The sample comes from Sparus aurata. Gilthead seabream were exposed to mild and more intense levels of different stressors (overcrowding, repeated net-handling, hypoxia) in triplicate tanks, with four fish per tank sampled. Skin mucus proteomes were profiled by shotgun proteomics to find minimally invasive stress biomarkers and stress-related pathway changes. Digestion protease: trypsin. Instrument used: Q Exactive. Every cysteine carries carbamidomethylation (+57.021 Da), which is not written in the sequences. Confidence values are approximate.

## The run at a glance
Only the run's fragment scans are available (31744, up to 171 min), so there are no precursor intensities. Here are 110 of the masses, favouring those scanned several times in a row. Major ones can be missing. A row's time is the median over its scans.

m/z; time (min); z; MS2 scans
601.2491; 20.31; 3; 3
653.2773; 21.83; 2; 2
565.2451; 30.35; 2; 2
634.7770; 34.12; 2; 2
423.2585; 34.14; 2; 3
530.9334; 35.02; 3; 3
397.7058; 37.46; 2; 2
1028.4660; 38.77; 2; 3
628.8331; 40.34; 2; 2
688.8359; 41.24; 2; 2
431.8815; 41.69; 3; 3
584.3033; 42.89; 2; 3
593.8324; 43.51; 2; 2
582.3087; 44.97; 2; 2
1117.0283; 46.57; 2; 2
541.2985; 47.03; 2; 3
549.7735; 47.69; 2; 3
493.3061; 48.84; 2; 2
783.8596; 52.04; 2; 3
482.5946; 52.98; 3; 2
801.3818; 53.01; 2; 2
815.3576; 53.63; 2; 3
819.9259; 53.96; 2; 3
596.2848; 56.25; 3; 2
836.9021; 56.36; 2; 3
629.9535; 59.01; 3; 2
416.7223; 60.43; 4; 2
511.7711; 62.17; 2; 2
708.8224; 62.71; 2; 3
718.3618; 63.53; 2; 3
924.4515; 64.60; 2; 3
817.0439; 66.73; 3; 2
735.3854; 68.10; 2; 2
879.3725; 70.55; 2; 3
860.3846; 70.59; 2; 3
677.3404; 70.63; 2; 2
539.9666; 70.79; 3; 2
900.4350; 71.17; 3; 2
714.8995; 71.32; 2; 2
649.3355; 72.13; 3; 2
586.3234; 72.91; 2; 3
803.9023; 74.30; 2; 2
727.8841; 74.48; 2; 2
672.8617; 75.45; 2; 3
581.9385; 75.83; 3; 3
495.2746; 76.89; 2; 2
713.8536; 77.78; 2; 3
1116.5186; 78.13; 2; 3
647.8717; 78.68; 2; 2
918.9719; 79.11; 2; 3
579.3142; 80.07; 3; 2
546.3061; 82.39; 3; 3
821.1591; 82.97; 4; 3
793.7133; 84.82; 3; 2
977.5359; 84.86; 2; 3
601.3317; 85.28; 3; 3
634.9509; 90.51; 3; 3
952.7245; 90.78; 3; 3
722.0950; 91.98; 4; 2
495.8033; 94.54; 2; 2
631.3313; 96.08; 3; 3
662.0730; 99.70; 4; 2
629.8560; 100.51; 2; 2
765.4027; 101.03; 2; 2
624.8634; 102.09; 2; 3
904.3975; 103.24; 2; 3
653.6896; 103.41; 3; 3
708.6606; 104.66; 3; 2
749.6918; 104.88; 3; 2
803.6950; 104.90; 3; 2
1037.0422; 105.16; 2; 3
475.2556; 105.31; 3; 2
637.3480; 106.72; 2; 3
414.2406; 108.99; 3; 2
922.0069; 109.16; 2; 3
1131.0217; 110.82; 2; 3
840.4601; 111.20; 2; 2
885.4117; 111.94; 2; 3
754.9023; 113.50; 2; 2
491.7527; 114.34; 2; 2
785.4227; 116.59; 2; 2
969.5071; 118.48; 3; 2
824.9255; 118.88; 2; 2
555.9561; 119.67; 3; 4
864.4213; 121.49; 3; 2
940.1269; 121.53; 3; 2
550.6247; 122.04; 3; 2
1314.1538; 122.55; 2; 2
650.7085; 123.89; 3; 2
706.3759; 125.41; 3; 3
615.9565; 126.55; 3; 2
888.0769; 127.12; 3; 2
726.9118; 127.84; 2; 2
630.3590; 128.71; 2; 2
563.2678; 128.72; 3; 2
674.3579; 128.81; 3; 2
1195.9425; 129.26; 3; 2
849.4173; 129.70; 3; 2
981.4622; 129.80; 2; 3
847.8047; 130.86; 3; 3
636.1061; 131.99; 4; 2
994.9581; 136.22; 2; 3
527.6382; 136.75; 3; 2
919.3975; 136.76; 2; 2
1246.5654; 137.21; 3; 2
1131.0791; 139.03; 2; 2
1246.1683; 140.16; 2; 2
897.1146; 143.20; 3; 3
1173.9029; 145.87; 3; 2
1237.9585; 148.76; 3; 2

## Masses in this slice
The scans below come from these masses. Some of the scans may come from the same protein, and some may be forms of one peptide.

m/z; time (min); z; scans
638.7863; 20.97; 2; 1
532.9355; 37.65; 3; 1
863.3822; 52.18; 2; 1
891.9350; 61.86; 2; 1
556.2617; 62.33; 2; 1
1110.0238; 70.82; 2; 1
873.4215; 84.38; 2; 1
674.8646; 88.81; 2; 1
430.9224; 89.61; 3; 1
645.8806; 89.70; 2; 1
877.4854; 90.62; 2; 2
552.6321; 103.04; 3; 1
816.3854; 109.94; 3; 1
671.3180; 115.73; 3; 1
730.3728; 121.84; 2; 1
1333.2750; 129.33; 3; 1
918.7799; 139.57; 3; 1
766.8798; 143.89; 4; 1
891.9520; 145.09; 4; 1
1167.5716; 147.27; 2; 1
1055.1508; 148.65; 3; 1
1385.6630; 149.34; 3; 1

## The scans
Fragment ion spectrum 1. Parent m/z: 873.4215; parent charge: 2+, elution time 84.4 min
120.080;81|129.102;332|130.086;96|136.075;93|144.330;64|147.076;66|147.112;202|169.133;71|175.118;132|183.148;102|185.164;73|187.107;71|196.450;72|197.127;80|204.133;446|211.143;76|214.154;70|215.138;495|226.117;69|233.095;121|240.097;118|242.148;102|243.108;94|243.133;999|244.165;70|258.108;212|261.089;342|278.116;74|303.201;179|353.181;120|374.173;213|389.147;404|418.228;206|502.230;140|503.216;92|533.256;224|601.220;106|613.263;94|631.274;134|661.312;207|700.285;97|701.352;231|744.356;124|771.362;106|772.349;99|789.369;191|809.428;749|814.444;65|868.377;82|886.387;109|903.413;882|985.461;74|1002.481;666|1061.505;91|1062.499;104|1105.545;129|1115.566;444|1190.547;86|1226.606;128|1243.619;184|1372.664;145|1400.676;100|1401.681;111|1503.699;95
Labelled peaks: 147.112: y1; 204.133: y2; 303.201: y3; 418.228: y4; 533.256: y5; 661.312: y6; 789.369: y7; 903.413: y8; 1002.481: y9; 1115.566: y10; 1243.619: y11; 1372.664: y12; 1503.699: y13; 243.133: b2; 374.173: b3; 503.216: b4; 631.274: b5; 744.356: b6; 129.102: y1-H2O; 130.086: y1-NH3; 187.107: y2-NH3; 771.362: y7-H2O; 772.349: y7-NH3; 886.387: y8-NH3; 985.461: y9-NH3; 1226.606: y11-NH3; 613.263: b5-H2O; 215.138: a2; 214.154: internal QL-CO; 233.095: internal EM-CO; 240.097: internal EQ-H2O; 242.148: internal QL; 243.108: internal NQ; 258.108: internal EQ; 261.089: internal EM; 389.147: internal MEQ; 502.230: internal MEQL
Sequences that fit:
- LEMEQLVNQQDDVGK (0.99)
Protein: Myosin-10-like (myh14, A0A671X426)

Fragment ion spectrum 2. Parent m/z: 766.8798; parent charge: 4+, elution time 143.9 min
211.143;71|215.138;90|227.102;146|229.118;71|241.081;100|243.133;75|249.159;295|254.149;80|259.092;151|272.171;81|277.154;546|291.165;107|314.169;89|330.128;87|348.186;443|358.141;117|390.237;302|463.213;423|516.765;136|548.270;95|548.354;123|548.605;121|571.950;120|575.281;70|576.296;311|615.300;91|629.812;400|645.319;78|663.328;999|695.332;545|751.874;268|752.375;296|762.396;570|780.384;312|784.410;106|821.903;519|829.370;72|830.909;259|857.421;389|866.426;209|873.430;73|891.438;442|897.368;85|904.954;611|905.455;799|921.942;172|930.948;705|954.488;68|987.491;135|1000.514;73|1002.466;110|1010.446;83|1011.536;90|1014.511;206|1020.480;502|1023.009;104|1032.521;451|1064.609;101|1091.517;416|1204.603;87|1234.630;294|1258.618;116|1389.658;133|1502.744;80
Labelled peaks: 291.165: y3; 348.186: y4; 463.213: y5; 576.296: y6; 663.328: y7; 762.396: y8; 891.438: y9; 1020.480: y10; 1091.517: y11; 1204.603: y12; 211.143: b2; 784.410: b7; 1032.521: b9; 516.765: b9^2; 1258.618: b11; 629.812: b11^2; 1389.658: b12; 695.332: b12^2; 1502.744: b13; 751.874: b13^2; 780.384: b14^2; 830.909: b15^2; 866.426: b16^2; 930.948: b17^2; 987.491: b18^2; 1023.009: b19^2; 645.319: y7-H2O; 873.430: y9-H2O; 1002.466: y10-H2O; 1014.511: b9-H2O; 821.903: b15-H2O^2; 857.421: b16-H2O^2; 921.942: b17-H2O^2; 215.138: internal EL-CO; 227.102: internal PE; 229.118: internal ID; 241.081: internal EE-H2O; 243.133: internal EL; 259.092: internal EE; 314.169: internal AEL; 330.128: internal AEE; 358.141: internal PEM; 752.375: b13^2 13C
Sequences that fit:
- PIAHIDHFTPEMLGTAELAEEVSLDGSGK (0.99)
Protein: T-complex protein 1 subunit delta (CCT4, A0A671TEU4)

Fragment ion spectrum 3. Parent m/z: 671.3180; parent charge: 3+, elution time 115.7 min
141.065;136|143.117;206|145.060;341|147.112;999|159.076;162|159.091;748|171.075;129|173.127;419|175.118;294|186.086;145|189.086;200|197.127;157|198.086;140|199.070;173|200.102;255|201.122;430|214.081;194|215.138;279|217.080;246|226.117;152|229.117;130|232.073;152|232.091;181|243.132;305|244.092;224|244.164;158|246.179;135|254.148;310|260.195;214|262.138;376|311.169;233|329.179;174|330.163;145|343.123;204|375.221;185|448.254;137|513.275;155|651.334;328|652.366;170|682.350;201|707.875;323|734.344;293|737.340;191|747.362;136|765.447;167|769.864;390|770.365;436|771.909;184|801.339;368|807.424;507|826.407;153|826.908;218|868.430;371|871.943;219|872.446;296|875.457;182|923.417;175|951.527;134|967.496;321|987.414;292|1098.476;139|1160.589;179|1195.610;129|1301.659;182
Labelled peaks: 147.112: y1; 260.195: y2; 747.362: y6; 875.457: y7; 1160.589: y10; 734.344: y12^2; 769.864: y13^2; 826.407: y14^2; 145.060: b2; 232.091: b3; 214.081: b3-H2O; 343.123: b4-H2O; 330.163: internal SEL; 159.091: immonium W; 770.365: y13^2 13C; 826.908: y14^2 13C
Sequences that fit:
- SGSELACFDAVKDDAWLK (0.99)
Protein: Malate dehydrogenase (MDH1, A0A671TZV7)

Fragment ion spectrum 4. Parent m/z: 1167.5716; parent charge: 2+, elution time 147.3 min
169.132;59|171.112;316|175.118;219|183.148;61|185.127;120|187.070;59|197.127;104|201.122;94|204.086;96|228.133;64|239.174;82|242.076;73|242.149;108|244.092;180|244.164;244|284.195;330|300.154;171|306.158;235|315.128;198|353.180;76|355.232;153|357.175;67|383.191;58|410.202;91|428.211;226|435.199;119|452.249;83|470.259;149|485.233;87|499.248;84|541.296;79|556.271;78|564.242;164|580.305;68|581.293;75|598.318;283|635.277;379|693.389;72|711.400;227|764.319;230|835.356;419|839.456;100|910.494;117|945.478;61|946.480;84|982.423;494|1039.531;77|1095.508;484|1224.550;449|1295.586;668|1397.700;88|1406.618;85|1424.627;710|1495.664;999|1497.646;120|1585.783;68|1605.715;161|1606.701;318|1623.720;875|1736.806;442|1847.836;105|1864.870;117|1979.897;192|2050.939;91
Labelled peaks: 175.118: y1; 306.158: y2; 435.199: y3; 564.242: y4; 635.277: y5; 764.319: y6; 835.356: y7; 982.423: y8; 1095.508: y9; 1224.550: y10; 1295.586: y11; 1424.627: y12; 1495.664: y13; 1623.720: y14; 1736.806: y15; 1864.870: y16; 1979.897: y17; 2050.939: y18; 171.112: b2; 284.195: b3; 355.232: b4; 470.259: b5; 598.318: b6; 711.400: b7; 839.456: b8; 910.494: b9; 1039.531: b10; 1406.618: y12-H2O; 1605.715: y14-H2O; 1606.701: y14-NH3; 1847.836: y16-NH3; 452.249: b5-H2O; 580.305: b6-H2O; 581.293: b6-NH3; 693.389: b7-H2O; 185.127: internal LA; 187.070: internal AD; 242.149: internal QL; 244.092: internal DQ; 300.154: internal LAD; 315.128: internal ADQ; 357.175: internal DQL; 428.211: internal LADQ; 485.233: internal DQLQ
Sequences that fit:
- AVLADQLQAEAELFAEAEEMR (0.99)
Protein: Myosin-10-like (myh14, A0A671X426)

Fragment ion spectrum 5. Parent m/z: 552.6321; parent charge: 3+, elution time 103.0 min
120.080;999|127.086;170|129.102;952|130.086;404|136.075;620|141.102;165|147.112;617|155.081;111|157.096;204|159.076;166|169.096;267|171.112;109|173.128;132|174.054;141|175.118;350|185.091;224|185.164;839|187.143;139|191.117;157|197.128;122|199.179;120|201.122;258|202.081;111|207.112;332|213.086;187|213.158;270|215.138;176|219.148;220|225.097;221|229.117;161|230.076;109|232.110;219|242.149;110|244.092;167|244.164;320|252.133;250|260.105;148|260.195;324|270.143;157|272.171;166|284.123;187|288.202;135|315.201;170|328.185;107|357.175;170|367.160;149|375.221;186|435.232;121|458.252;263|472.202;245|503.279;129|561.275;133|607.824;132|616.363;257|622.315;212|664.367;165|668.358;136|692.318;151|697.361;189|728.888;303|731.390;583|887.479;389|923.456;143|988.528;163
Labelled peaks: 147.112: y1; 260.195: y2; 375.221: y3; 503.279: y4; 616.363: y5; 731.390: y6; 887.479: y8; 988.528: y9; 213.158: b2; 328.185: b3; 668.358: b7; 129.102: y1-H2O; 130.086: y1-NH3; 185.164: a2; 252.133: internal PAT-H2O; 270.143: internal PAT; 284.123: internal DPA; 357.175: internal DLQ; 472.202: internal DLQD
Sequences that fit:
- VIDPATATGVDLQDIK (0.99)
Protein: T-complex protein 1 subunit delta (CCT4, A0A671TEU4)

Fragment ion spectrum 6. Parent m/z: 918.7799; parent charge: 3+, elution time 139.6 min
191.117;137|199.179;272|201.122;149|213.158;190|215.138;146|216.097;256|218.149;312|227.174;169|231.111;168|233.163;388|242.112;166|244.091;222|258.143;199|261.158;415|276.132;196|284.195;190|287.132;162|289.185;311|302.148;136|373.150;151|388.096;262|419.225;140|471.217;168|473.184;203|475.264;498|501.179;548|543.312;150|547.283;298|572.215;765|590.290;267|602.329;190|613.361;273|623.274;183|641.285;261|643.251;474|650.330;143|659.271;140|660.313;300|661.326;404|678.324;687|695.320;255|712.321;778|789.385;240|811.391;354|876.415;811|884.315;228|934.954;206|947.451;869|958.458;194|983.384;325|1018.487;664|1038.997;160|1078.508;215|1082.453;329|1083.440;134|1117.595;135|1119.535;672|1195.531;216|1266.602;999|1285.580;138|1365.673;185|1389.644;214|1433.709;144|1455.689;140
Labelled peaks: 218.149: y2; 289.185: y3; 475.264: y4; 590.290: y5; 661.326: y6; 789.385: y7; 876.415: y8; 947.451: y9; 1018.487: y10; 1119.535: y11; 1266.602: y12; 1365.673: y13; 1038.997: y21^2; 261.158: b2; 419.225: b4; 547.283: b6; 678.324: b7; 1389.644: b15; 201.122: y2-NH3; 287.132: y5-NH3^2; 660.313: b7-H2O; 233.163: a2; 650.330: a7; 216.097: internal SQ; 242.112: internal PGS; 373.150: internal ADW; 471.217: internal PTSNA
Sequences that fit:
- FLASGAMPGSPTSNAVFTAASQADWAAK (0.99)
Protein: Myosin-10-like (myh14, A0A671X426)

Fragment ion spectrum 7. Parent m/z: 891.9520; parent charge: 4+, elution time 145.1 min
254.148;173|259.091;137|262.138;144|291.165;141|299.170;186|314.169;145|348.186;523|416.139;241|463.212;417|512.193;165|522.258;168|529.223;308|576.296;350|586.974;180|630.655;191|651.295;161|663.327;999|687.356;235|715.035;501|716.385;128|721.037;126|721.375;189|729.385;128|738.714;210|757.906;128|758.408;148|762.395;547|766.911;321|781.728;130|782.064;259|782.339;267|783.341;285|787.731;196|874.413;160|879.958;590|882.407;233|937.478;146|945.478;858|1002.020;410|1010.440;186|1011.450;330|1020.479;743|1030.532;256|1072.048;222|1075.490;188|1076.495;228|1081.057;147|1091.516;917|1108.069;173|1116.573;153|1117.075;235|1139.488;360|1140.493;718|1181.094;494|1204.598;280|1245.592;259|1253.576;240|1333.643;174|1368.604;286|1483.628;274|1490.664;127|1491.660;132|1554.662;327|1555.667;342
Against scan 2, this peptide measures about 500.29 Da heavier. The peaks in common include scan 2's y4, y5, y6, y7, y8, y10, y11 and y12. Moved by the same mass, divided by the ion's charge: that scan's b9^2 to 766.911 (b14^2 here), b11^2 to 879.958 (b16^2 here), b12^2 to 945.478 (b17^2 here), b13^2 to 1002.020 (b18^2 here), b14^2 to 1030.532 (b19^2 here).
Labelled peaks: 291.165: y3; 348.186: y4; 463.212: y5; 576.296: y6; 663.327: y7; 762.395: y8; 1020.479: y10; 1091.516: y11; 1204.598: y12; 1333.643: y13; 716.385: b13^2; 766.911: b14^2; 879.958: b16^2; 586.974: b16^3; 945.478: b17^2; 630.655: b17^3; 1002.020: b18^2; 1030.532: b19^2; 687.356: b19^3; 1081.057: b20^2; 721.037: b20^3; 1116.573: b21^2; 1181.094: b22^2; 787.731: b22^3; 874.413: y9-NH3; 254.148: b3-H2O; 757.906: b14-H2O^2; 1072.048: b20-H2O^2; 259.091: internal EE; 314.169: internal AEL; 721.375: b20^3 13C; 758.408: b14-H2O^2 13C; 1117.075: b21^2 13C
Sequences that fit:
- TLGTKPIAHIDHFTPEMLGTAELAEEVSLDGSGK (0.99)
Protein: T-complex protein 1 subunit delta (CCT4, A0A671TEU4)

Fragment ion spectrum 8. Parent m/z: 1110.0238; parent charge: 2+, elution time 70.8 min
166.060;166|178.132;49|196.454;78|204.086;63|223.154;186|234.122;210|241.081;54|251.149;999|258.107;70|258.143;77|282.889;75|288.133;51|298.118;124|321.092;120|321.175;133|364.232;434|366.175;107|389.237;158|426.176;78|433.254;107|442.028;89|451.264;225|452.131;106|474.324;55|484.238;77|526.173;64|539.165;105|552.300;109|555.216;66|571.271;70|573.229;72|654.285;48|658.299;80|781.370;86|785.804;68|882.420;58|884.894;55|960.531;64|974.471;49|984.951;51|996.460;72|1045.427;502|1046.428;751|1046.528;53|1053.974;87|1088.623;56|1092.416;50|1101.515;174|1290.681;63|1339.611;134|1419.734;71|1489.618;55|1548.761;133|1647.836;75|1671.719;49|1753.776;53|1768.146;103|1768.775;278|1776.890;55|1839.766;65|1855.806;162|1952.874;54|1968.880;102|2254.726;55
Labelled peaks: 389.237: y3; 552.300: y4; 781.370: y6; 882.420: y7; 996.460: y8; 1339.611: y11; 1671.719: y14; 1768.775: y15; 884.894: y15^2; 1855.806: y16; 1968.880: y17; 984.951: y17^2; 251.149: b2; 364.232: b3; 451.264: b4; 258.143: y2-H2O; 433.254: b4-H2O; 223.154: a2; 1101.515: precursor-NH3^2
Sequences that fit:
- LHISPSNMTNQNTNDYLEK (0.99)
Protein: Histone deacetylase 1 (HDAC1, A0A671WHX6)

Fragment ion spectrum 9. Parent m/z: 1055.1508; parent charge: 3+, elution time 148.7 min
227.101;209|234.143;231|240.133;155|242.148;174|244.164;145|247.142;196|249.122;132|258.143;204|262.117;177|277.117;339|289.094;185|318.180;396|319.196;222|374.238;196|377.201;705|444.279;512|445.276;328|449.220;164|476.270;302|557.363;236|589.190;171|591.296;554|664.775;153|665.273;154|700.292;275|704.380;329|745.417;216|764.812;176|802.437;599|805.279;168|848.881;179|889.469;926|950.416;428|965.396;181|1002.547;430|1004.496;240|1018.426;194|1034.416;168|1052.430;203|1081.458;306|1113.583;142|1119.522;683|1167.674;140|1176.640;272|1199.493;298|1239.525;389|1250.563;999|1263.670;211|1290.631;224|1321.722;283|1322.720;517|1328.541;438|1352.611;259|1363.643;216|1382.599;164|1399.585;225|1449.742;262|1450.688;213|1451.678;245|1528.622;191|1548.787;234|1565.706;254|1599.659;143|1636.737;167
Labelled peaks: 374.238: y4; 445.276: y5; 745.417: y9; 802.437: y10; 889.469: y11; 1002.547: y12; 1290.631: y14; 1451.678: y28^2; 262.117: b2; 1018.426: b9; 1113.583: y13-NH3; 805.279: b7-NH3; 240.133: internal LSG-H2O; 258.143: internal LSG; 318.180: internal GLF
Sequences that fit:
- FNVGEDCPVFDGLFEFCQLSGGGSVAGAVK (0.90)
Protein: Histone deacetylase 1 (HDAC1, A0A671WHX6)

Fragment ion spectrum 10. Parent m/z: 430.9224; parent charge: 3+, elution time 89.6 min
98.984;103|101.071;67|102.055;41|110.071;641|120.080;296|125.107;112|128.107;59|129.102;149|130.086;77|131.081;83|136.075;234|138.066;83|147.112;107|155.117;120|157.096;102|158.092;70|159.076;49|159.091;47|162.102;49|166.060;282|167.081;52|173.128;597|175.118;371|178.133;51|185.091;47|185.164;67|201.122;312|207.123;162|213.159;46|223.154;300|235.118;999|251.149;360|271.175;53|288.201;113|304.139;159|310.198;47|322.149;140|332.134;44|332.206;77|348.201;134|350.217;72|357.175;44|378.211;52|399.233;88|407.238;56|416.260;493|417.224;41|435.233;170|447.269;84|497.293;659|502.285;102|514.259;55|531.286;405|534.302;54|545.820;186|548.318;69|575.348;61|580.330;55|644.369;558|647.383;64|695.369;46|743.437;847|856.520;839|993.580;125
Labelled peaks: 175.118: y1; 288.201: y2; 416.260: y3; 531.286: y4; 644.369: y5; 743.437: y6; 856.520: y7; 993.580: y8; 497.293: y8^2; 545.820: y9^2; 201.122: b2; 435.233: b4; 548.318: b5; 647.383: b6; 502.285: b9^2; 158.092: y1-NH3; 271.175: y2-NH3; 399.233: y3-NH3; 514.259: y4-NH3; 580.330: y10-H2O^2; 417.224: b4-H2O; 173.128: a2; 407.238: a4; 157.096: internal SP-CO; 167.081: internal SP-H2O; 185.091: internal SP; 185.164: internal LV-CO; 207.123: internal PH-CO; 213.159: internal LV; 223.154: internal HL-CO; 235.118: internal PH; 251.149: internal HL; 304.139: internal SPH-H2O; 322.149: internal SPH; 348.201: internal PHL; 350.217: internal HLV; 357.175: internal LDQ; 447.269: internal PHLV; 101.071: immonium Q; 110.071: immonium H
Sequences that fit:
- LSPHLVLDQLR (0.99)
Protein: Myosin-10-like (myh14, A0A671X426)

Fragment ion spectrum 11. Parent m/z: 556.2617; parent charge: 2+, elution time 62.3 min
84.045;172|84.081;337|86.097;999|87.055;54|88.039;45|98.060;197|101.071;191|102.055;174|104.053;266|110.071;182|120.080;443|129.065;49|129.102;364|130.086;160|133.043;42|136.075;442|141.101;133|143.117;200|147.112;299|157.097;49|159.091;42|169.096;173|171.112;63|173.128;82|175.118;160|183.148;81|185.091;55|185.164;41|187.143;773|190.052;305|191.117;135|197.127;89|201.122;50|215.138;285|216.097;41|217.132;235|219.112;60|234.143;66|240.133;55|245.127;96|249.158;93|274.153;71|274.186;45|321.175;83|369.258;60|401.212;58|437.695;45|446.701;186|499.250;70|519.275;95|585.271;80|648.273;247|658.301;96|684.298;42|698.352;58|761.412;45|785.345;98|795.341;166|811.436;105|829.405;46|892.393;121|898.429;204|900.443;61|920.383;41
Labelled peaks: 175.118: y1; 401.212: y3; 648.273: y5; 795.341: y6; 892.393: y7; 446.701: y7^2; 219.112: b2; 437.695: y7-H2O^2; 191.117: a2; 84.045: immonium E-H2O; 102.055: immonium E; 120.080: immonium F; 133.043: immonium C(cam)
Sequences that fit:
- FAPFSCPER with an M+1 precursor (0.75)
Protein: Exosome complex component MTR3 (EXOSC6, A0A671VBC3), if the peptide is right

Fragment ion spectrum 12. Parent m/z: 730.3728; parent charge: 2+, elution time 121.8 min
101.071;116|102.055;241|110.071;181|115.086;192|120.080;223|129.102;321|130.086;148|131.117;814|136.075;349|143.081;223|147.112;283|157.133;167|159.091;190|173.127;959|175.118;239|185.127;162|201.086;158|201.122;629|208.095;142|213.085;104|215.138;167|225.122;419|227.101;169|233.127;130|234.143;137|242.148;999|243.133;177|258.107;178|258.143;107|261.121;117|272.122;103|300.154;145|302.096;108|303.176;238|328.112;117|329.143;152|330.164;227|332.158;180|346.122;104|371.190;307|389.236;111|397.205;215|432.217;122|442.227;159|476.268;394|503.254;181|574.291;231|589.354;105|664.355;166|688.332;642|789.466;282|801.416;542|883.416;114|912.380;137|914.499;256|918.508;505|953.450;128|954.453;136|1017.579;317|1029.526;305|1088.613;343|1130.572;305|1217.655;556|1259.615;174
Labelled peaks: 175.118: y1; 303.176: y2; 432.217: y3; 503.254: y4; 574.291: y5; 688.332: y6; 801.416: y7; 914.499: y8; 1029.526: y9; 1130.572: y10; 1259.615: y11; 201.122: b2; 330.164: b3; 173.127: a2; 272.122: internal AAE; 328.112: internal ETD-H2O; 329.143: internal AEQ; 346.122: internal ETD; 101.071: immonium Q; 102.055: immonium E
Sequences that fit:
- SLETDLLNAAEQR (0.99)
Protein: Myosin-10-like (myh14, A0A671X426)
Probably mixed in: LQEAVESLLSLEK/2 at m/z 729.91, with 147.112: y1; 242.148: b2; 371.190: b3; 389.236: y3; 442.227: b4; 476.268: y4; 589.354: y5; 789.466: y7; 918.508: y8; 1017.579: y9; 1088.613: y10; 1217.655: y11

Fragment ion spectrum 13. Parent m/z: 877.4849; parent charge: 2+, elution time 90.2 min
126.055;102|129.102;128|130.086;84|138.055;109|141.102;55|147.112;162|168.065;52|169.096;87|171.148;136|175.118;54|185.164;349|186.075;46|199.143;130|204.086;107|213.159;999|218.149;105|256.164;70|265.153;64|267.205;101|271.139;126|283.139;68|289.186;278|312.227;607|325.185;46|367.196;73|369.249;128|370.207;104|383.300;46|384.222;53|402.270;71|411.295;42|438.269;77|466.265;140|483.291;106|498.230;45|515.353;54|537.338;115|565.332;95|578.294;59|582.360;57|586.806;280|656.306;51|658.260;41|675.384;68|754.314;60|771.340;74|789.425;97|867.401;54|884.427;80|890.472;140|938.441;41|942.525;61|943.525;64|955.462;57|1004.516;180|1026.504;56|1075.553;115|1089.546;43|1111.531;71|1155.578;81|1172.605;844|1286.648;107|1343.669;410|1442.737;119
Labelled peaks: 147.112: y1; 218.149: y2; 289.186: y3; 402.270: y4; 515.353: y5; 675.384: y6; 789.425: y7; 890.472: y8; 1004.516: y9; 1075.553: y10; 1172.605: y11; 586.806: y11^2; 1286.648: y12; 1343.669: y13; 1442.737: y14; 213.159: b2; 312.227: b3; 411.295: b4; 582.360: b6; 129.102: y1-H2O; 130.086: y1-NH3; 1155.578: y11-NH3; 578.294: y11-NH3^2; 565.332: b6-NH3; 185.164: a2; 383.300: a4; 141.102: internal PA-CO; 169.096: internal PA; 171.148: internal VV-CO; 199.143: internal VV; 256.164: internal VVG; 271.139: internal VGN; 283.139: internal NPA; 369.249: internal LVVG; 370.207: internal VVGN; 498.230: internal PANTN; 658.260: internal PANTNC
Sequences that fit:
- VLVVGNPANTNCLIAAK (0.99)
Protein: Malate dehydrogenase (MDH1, A0A671TZV7)

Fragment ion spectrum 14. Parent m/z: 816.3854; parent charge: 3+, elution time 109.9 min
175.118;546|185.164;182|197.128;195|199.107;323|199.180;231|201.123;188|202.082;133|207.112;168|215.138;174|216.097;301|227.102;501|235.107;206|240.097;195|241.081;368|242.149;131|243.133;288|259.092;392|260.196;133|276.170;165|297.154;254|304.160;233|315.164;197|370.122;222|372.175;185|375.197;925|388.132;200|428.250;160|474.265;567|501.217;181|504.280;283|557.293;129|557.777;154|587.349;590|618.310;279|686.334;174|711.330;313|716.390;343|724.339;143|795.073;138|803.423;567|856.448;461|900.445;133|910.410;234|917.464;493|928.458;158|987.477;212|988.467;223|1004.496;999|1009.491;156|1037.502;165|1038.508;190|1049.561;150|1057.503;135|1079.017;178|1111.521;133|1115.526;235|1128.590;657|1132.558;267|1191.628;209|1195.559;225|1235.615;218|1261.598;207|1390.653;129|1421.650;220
Labelled peaks: 175.118: y1; 304.160: y2; 375.197: y3; 474.265: y4; 587.349: y5; 716.390: y6; 803.423: y7; 917.464: y8; 1004.496: y9; 1132.558: y10; 1261.598: y11; 315.164: b3; 428.250: b4; 557.293: b5; 686.334: b6; 928.458: b8; 1057.503: b9; 900.445: y8-NH3; 987.477: y9-NH3; 1115.526: y10-NH3; 557.777: y10-H2O^2; 297.154: b3-H2O; 202.082: internal SN; 215.138: internal LE-CO; 216.097: internal SQ; 241.081: internal EE-H2O; 242.149: internal QL; 243.133: internal LE; 259.092: internal EE; 370.122: internal EEE-H2O; 372.175: internal LEE; 388.132: internal EEE; 501.217: internal LEEE
Sequences that fit:
- VSQLEEELEEEQSNSELVAER (0.99)
Protein: Myosin-10-like (myh14, A0A671X426)

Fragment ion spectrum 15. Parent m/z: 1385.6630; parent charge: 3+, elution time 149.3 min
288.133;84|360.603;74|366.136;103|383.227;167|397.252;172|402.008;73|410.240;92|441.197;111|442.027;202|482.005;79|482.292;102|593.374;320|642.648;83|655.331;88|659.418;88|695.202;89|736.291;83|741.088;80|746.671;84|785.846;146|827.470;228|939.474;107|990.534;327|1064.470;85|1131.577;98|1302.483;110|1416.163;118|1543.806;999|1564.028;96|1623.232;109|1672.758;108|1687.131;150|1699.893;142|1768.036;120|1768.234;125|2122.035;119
Labelled peaks: 397.252: y3; 593.374: y5; 827.470: y7; 990.534: y8; 1543.806: y13; 1699.893: y15; 288.133: internal WT; 441.197: internal PDDL
Sequences that fit:
- DIWTGTSEGDFVSMGVYSTGNSYGVPDDLIYSFPVHIK with an M+1 precursor (0.45)
- DIWTGTSEGDFVSMGVYSTGN[Deamidated]SYGVPDDLIYSFPVHIK (0.10)
Protein: Malate dehydrogenase (MDH1, A0A671TZV7), if the peptide is right

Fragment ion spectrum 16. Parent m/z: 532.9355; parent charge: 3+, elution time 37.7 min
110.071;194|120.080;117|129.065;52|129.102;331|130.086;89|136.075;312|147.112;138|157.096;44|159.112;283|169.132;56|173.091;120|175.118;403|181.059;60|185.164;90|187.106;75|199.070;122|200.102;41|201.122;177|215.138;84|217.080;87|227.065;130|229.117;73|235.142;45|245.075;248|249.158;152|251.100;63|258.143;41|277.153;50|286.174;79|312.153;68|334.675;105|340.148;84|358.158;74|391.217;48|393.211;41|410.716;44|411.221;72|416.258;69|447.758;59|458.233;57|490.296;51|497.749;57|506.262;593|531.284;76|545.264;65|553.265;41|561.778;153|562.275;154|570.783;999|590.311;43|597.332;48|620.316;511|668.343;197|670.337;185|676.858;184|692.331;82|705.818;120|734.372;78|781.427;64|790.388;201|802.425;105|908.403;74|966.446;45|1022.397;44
Labelled peaks: 175.118: y1; 670.337: y5; 506.262: y8^2; 570.783: y9^2; 620.316: y10^2; 676.858: y11^2; 734.372: y12^2; 245.075: b2; 358.158: b3; 497.749: y8-NH3^2; 561.778: y9-H2O^2; 562.275: y9-NH3^2; 668.343: y11-NH3^2; 227.065: b2-H2O; 340.148: b3-H2O; 217.080: a2; 201.122: internal DL-CO; 229.117: internal DL; 110.071: immonium H; 120.080: immonium F
Sequences that fit:
- EDLVEGQRPNFHR (0.99)
Protein: Chromosome 4 open reading frame 33 (C4orf33, A0A671YRS5)
Probably mixed in: TALIHDGLAR/2 at m/z 533.80, with 173.091: b2; 286.174: b3; 416.258: y4; 531.284: y5; 781.427: y7

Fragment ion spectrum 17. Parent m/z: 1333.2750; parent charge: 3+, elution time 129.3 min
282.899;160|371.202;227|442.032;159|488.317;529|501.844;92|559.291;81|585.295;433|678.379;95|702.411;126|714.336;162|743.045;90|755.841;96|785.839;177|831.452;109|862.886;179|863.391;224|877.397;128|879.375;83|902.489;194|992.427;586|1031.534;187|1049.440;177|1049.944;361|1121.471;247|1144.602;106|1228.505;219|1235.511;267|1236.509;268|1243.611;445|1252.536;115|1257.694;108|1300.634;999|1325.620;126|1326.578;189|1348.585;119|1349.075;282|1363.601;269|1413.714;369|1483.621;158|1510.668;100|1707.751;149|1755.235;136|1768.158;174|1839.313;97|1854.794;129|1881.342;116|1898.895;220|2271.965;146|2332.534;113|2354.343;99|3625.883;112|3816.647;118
Labelled peaks: nothing assigned
Sequences that fit: none found

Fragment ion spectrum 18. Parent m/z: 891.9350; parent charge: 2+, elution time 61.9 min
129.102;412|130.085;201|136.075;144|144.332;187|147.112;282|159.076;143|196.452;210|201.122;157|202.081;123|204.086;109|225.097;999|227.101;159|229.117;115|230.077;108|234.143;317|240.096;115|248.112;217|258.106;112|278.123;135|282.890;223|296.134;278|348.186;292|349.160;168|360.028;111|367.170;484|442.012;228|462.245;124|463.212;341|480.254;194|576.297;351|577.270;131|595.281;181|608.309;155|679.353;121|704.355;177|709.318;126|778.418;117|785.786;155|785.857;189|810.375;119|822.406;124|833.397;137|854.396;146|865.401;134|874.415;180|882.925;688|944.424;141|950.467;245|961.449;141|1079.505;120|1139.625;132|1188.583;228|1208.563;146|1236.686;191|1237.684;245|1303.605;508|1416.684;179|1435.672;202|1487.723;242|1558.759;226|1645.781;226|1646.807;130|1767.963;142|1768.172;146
Labelled peaks: 147.112: y1; 234.143: y2; 348.186: y3; 463.212: y4; 576.297: y5; 704.355: y6; 833.397: y7; 961.449: y8; 1188.583: y10; 1303.605: y11; 1416.684: y12; 1487.723: y13; 1558.759: y14; 1645.781: y15; 225.097: b2; 296.134: b3; 367.170: b4; 480.254: b5; 595.281: b6; 709.318: b7; 822.406: b8; 950.467: b9; 1079.505: b10; 1435.672: b13; 129.102: y1-H2O; 130.085: y1-NH3; 944.424: y8-NH3; 278.123: b3-H2O; 349.160: b4-H2O; 462.245: b5-H2O; 577.270: b6-H2O; 810.375: b15-NH3^2; 882.925: precursor-H2O^2; 159.076: internal SA; 201.122: internal ID-CO; 202.081: internal NS; 229.117: internal ID; 230.077: internal DN; 240.096: internal QE-H2O; 258.106: internal QE
Sequences that fit:
- HSAAIDNLQEQLDNSK (0.99)
Protein: Myosin-10-like (myh14, A0A671X426)

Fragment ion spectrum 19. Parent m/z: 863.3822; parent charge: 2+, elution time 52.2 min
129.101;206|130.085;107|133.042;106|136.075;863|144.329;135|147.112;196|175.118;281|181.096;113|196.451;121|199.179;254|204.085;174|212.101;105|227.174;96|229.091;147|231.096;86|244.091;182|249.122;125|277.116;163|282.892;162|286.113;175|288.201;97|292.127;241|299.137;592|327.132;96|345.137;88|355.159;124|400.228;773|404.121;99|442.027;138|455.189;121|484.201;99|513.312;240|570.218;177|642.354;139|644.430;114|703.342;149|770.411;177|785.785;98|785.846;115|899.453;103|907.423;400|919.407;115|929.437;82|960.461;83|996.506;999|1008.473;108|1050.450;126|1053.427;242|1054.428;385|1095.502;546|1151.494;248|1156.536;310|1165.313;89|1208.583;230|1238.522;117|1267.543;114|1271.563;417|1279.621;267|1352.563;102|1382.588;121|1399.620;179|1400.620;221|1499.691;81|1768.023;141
Labelled peaks: 175.118: y1; 400.228: y3; 513.312: y4; 642.354: y5; 770.411: y6; 899.453: y7; 996.506: y8; 1156.536: y9; 1271.563: y10; 1399.620: y11; 327.132: b2; 455.189: b3; 570.218: b4; 1382.588: y11-NH3; 299.137: a2; 244.091: internal QD; 292.127: internal YQ; 355.159: internal PEQ; 404.121: internal QDC; 484.201: internal PEQE; 133.042: immonium C(cam); 136.075: immonium Y; 1400.620: y11 13C
Sequences that fit:
- YYQDCPEQELPQR (0.99)
Protein: Tubulin folding cofactor E like (TBCEL, A0A671W093)

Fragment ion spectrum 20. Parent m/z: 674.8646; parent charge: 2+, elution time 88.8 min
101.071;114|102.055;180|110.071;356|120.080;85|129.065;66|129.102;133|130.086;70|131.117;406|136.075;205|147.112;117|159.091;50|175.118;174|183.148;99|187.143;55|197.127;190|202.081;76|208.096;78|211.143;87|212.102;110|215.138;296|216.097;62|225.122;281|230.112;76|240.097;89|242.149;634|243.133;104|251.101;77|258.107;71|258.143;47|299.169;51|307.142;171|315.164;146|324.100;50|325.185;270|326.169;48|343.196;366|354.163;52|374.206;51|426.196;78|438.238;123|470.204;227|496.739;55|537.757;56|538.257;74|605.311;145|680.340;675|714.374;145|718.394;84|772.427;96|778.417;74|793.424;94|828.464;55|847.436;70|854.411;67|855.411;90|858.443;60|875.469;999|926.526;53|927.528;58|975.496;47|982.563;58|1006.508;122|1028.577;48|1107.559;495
Labelled peaks: 147.112: y1; 307.142: y2; 470.204: y3; 680.340: y5; 793.424: y6; 242.149: b2; 129.102: y1-H2O; 130.086: y1-NH3; 225.122: b2-NH3; 426.196: b4-NH3; 315.164: internal SNL; 374.206: internal PIY; 101.071: immonium Q; 136.075: immonium Y
Sequences that fit:
- LQSNLIPIYCK (0.90)
Protein: Sodium/potassium-transporting ATPase subunit beta (ATP1B1, A0A671UZW6)

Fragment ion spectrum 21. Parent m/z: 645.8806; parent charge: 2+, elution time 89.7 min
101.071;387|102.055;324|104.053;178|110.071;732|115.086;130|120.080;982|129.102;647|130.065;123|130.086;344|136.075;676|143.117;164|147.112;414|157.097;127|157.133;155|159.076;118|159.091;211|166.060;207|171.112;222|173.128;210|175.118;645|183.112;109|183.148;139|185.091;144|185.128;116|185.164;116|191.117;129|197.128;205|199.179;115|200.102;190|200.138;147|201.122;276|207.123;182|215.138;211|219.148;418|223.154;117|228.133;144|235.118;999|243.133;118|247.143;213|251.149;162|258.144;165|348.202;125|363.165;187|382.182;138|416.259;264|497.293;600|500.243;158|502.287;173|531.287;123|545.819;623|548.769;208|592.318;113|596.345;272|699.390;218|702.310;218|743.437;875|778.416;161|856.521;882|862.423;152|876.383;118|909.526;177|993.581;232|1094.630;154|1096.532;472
The same neutral mass as scan 10, at another charge and at about the same time. Shared peaks include scan 10's y1, y3, y4, y6, y7, y8, y8^2 and y9^2.
Labelled peaks: 175.118: y1; 416.259: y3; 531.287: y4; 743.437: y6; 856.521: y7; 993.581: y8; 497.293: y8^2; 545.819: y9^2; 201.122: b2; 183.112: b2-H2O; 173.128: a2; 348.202: internal PHL; 101.071: immonium Q; 110.071: immonium H
Sequences that fit:
- LSPHLVLDQLR (0.99)
Protein: Myosin-10-like (myh14, A0A671X426)

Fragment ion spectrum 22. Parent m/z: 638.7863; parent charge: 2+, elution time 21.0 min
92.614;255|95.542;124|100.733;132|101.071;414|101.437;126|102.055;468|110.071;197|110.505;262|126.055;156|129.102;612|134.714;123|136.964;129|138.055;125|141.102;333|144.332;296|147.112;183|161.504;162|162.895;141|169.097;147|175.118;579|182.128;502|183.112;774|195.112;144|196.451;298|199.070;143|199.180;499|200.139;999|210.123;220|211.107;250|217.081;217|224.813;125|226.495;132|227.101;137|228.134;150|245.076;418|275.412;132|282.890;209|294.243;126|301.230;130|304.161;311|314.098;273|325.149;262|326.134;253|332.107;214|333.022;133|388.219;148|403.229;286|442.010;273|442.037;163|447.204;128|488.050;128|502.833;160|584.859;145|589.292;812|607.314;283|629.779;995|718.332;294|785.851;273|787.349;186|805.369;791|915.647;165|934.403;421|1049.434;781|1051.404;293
Labelled peaks: 175.118: y1; 304.161: y2; 403.229: y3; 589.292: y5; 718.332: y6; 805.369: y7; 934.403: y8; 1049.434: y9; 228.134: b2; 787.349: y7-H2O; 210.123: b2-H2O; 211.107: b2-NH3; 325.149: b3-H2O; 326.134: b3-NH3; 101.071: a1; 200.139: a2; 629.779: precursor-H2O^2; 199.070: internal ES-H2O; 217.081: internal ES; 245.076: internal DE; 314.098: internal DES-H2O; 332.107: internal DES; 102.055: immonium E
Sequences that fit:
- QVDESEGEVER (0.99)
Protein: Cingulin b (cgnb, A0A671UQ60)

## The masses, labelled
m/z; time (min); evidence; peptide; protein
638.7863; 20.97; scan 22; QVDESEGEVER; cgnb
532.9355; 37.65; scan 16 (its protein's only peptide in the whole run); EDLVEGQRPNFHR; C4orf33 (rests on one peptide)
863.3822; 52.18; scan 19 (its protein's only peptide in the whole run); YYQDCPEQELPQR; TBCEL (rests on one peptide)
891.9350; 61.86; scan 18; HSAAIDNLQEQLDNSK; myh14
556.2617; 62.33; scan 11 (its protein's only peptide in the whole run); FAPFSCPER with an M+1 precursor (uncertain); EXOSC6, if the peptide is right (rests on one peptide)
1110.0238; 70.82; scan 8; LHISPSNMTNQNTNDYLEK; HDAC1
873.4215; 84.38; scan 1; LEMEQLVNQQDDVGK; myh14
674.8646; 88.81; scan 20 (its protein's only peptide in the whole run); LQSNLIPIYCK; ATP1B1 (rests on one peptide)
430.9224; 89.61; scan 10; LSPHLVLDQLR; myh14
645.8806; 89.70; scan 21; LSPHLVLDQLR; myh14
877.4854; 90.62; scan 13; VLVVGNPANTNCLIAAK; MDH1
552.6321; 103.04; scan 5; VIDPATATGVDLQDIK; CCT4
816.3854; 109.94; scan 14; VSQLEEELEEEQSNSELVAER; myh14
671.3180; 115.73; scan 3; SGSELACFDAVKDDAWLK; MDH1
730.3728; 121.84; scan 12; SLETDLLNAAEQR; myh14
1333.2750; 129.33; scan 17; unknown; -
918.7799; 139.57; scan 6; FLASGAMPGSPTSNAVFTAASQADWAAK; myh14
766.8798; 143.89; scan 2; PIAHIDHFTPEMLGTAELAEEVSLDGSGK; CCT4
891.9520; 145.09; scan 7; TLGTKPIAHIDHFTPEMLGTAELAEEVSLDGSGK; CCT4
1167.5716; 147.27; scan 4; AVLADQLQAEAELFAEAEEMR; myh14
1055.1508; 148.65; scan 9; FNVGEDCPVFDGLFEFCQLSGGGSVAGAVK; HDAC1
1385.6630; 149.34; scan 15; DIWTGTSEGDFVSMGVYSTGNSYGVPDDLIYSFPVHIK with an M+1 precursor (only a guess); MDH1, if the peptide is right

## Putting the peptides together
- Scans 1, 4, 6, 10, 12, 14, 18 and 21: 7 peptides of Myosin-10-like (myh14, A0A671X426). These scans cover residues 15-42, 734-744, 934-954, 1026-1038, 1245-1260, 1555-1569 and 1782-1802 of its 2039 residues.
- Scans 2, 5 and 7: 3 peptides of T-complex protein 1 subunit delta (CCT4, A0A671TEU4). These scans cover residues 196-211 and 341-374 of its 541 residues.
- Scans 3 and 13: 2 peptides of Malate dehydrogenase (MDH1, A0A671TZV7). These scans cover residues 137-153 and 214-231 of its 344 residues. Scan 15 may belong here too.
- Scans 8 and 9: 2 peptides of Histone deacetylase 1 (HDAC1, A0A671WHX6). These scans cover residues 95-124 and 344-362 of its 490 residues.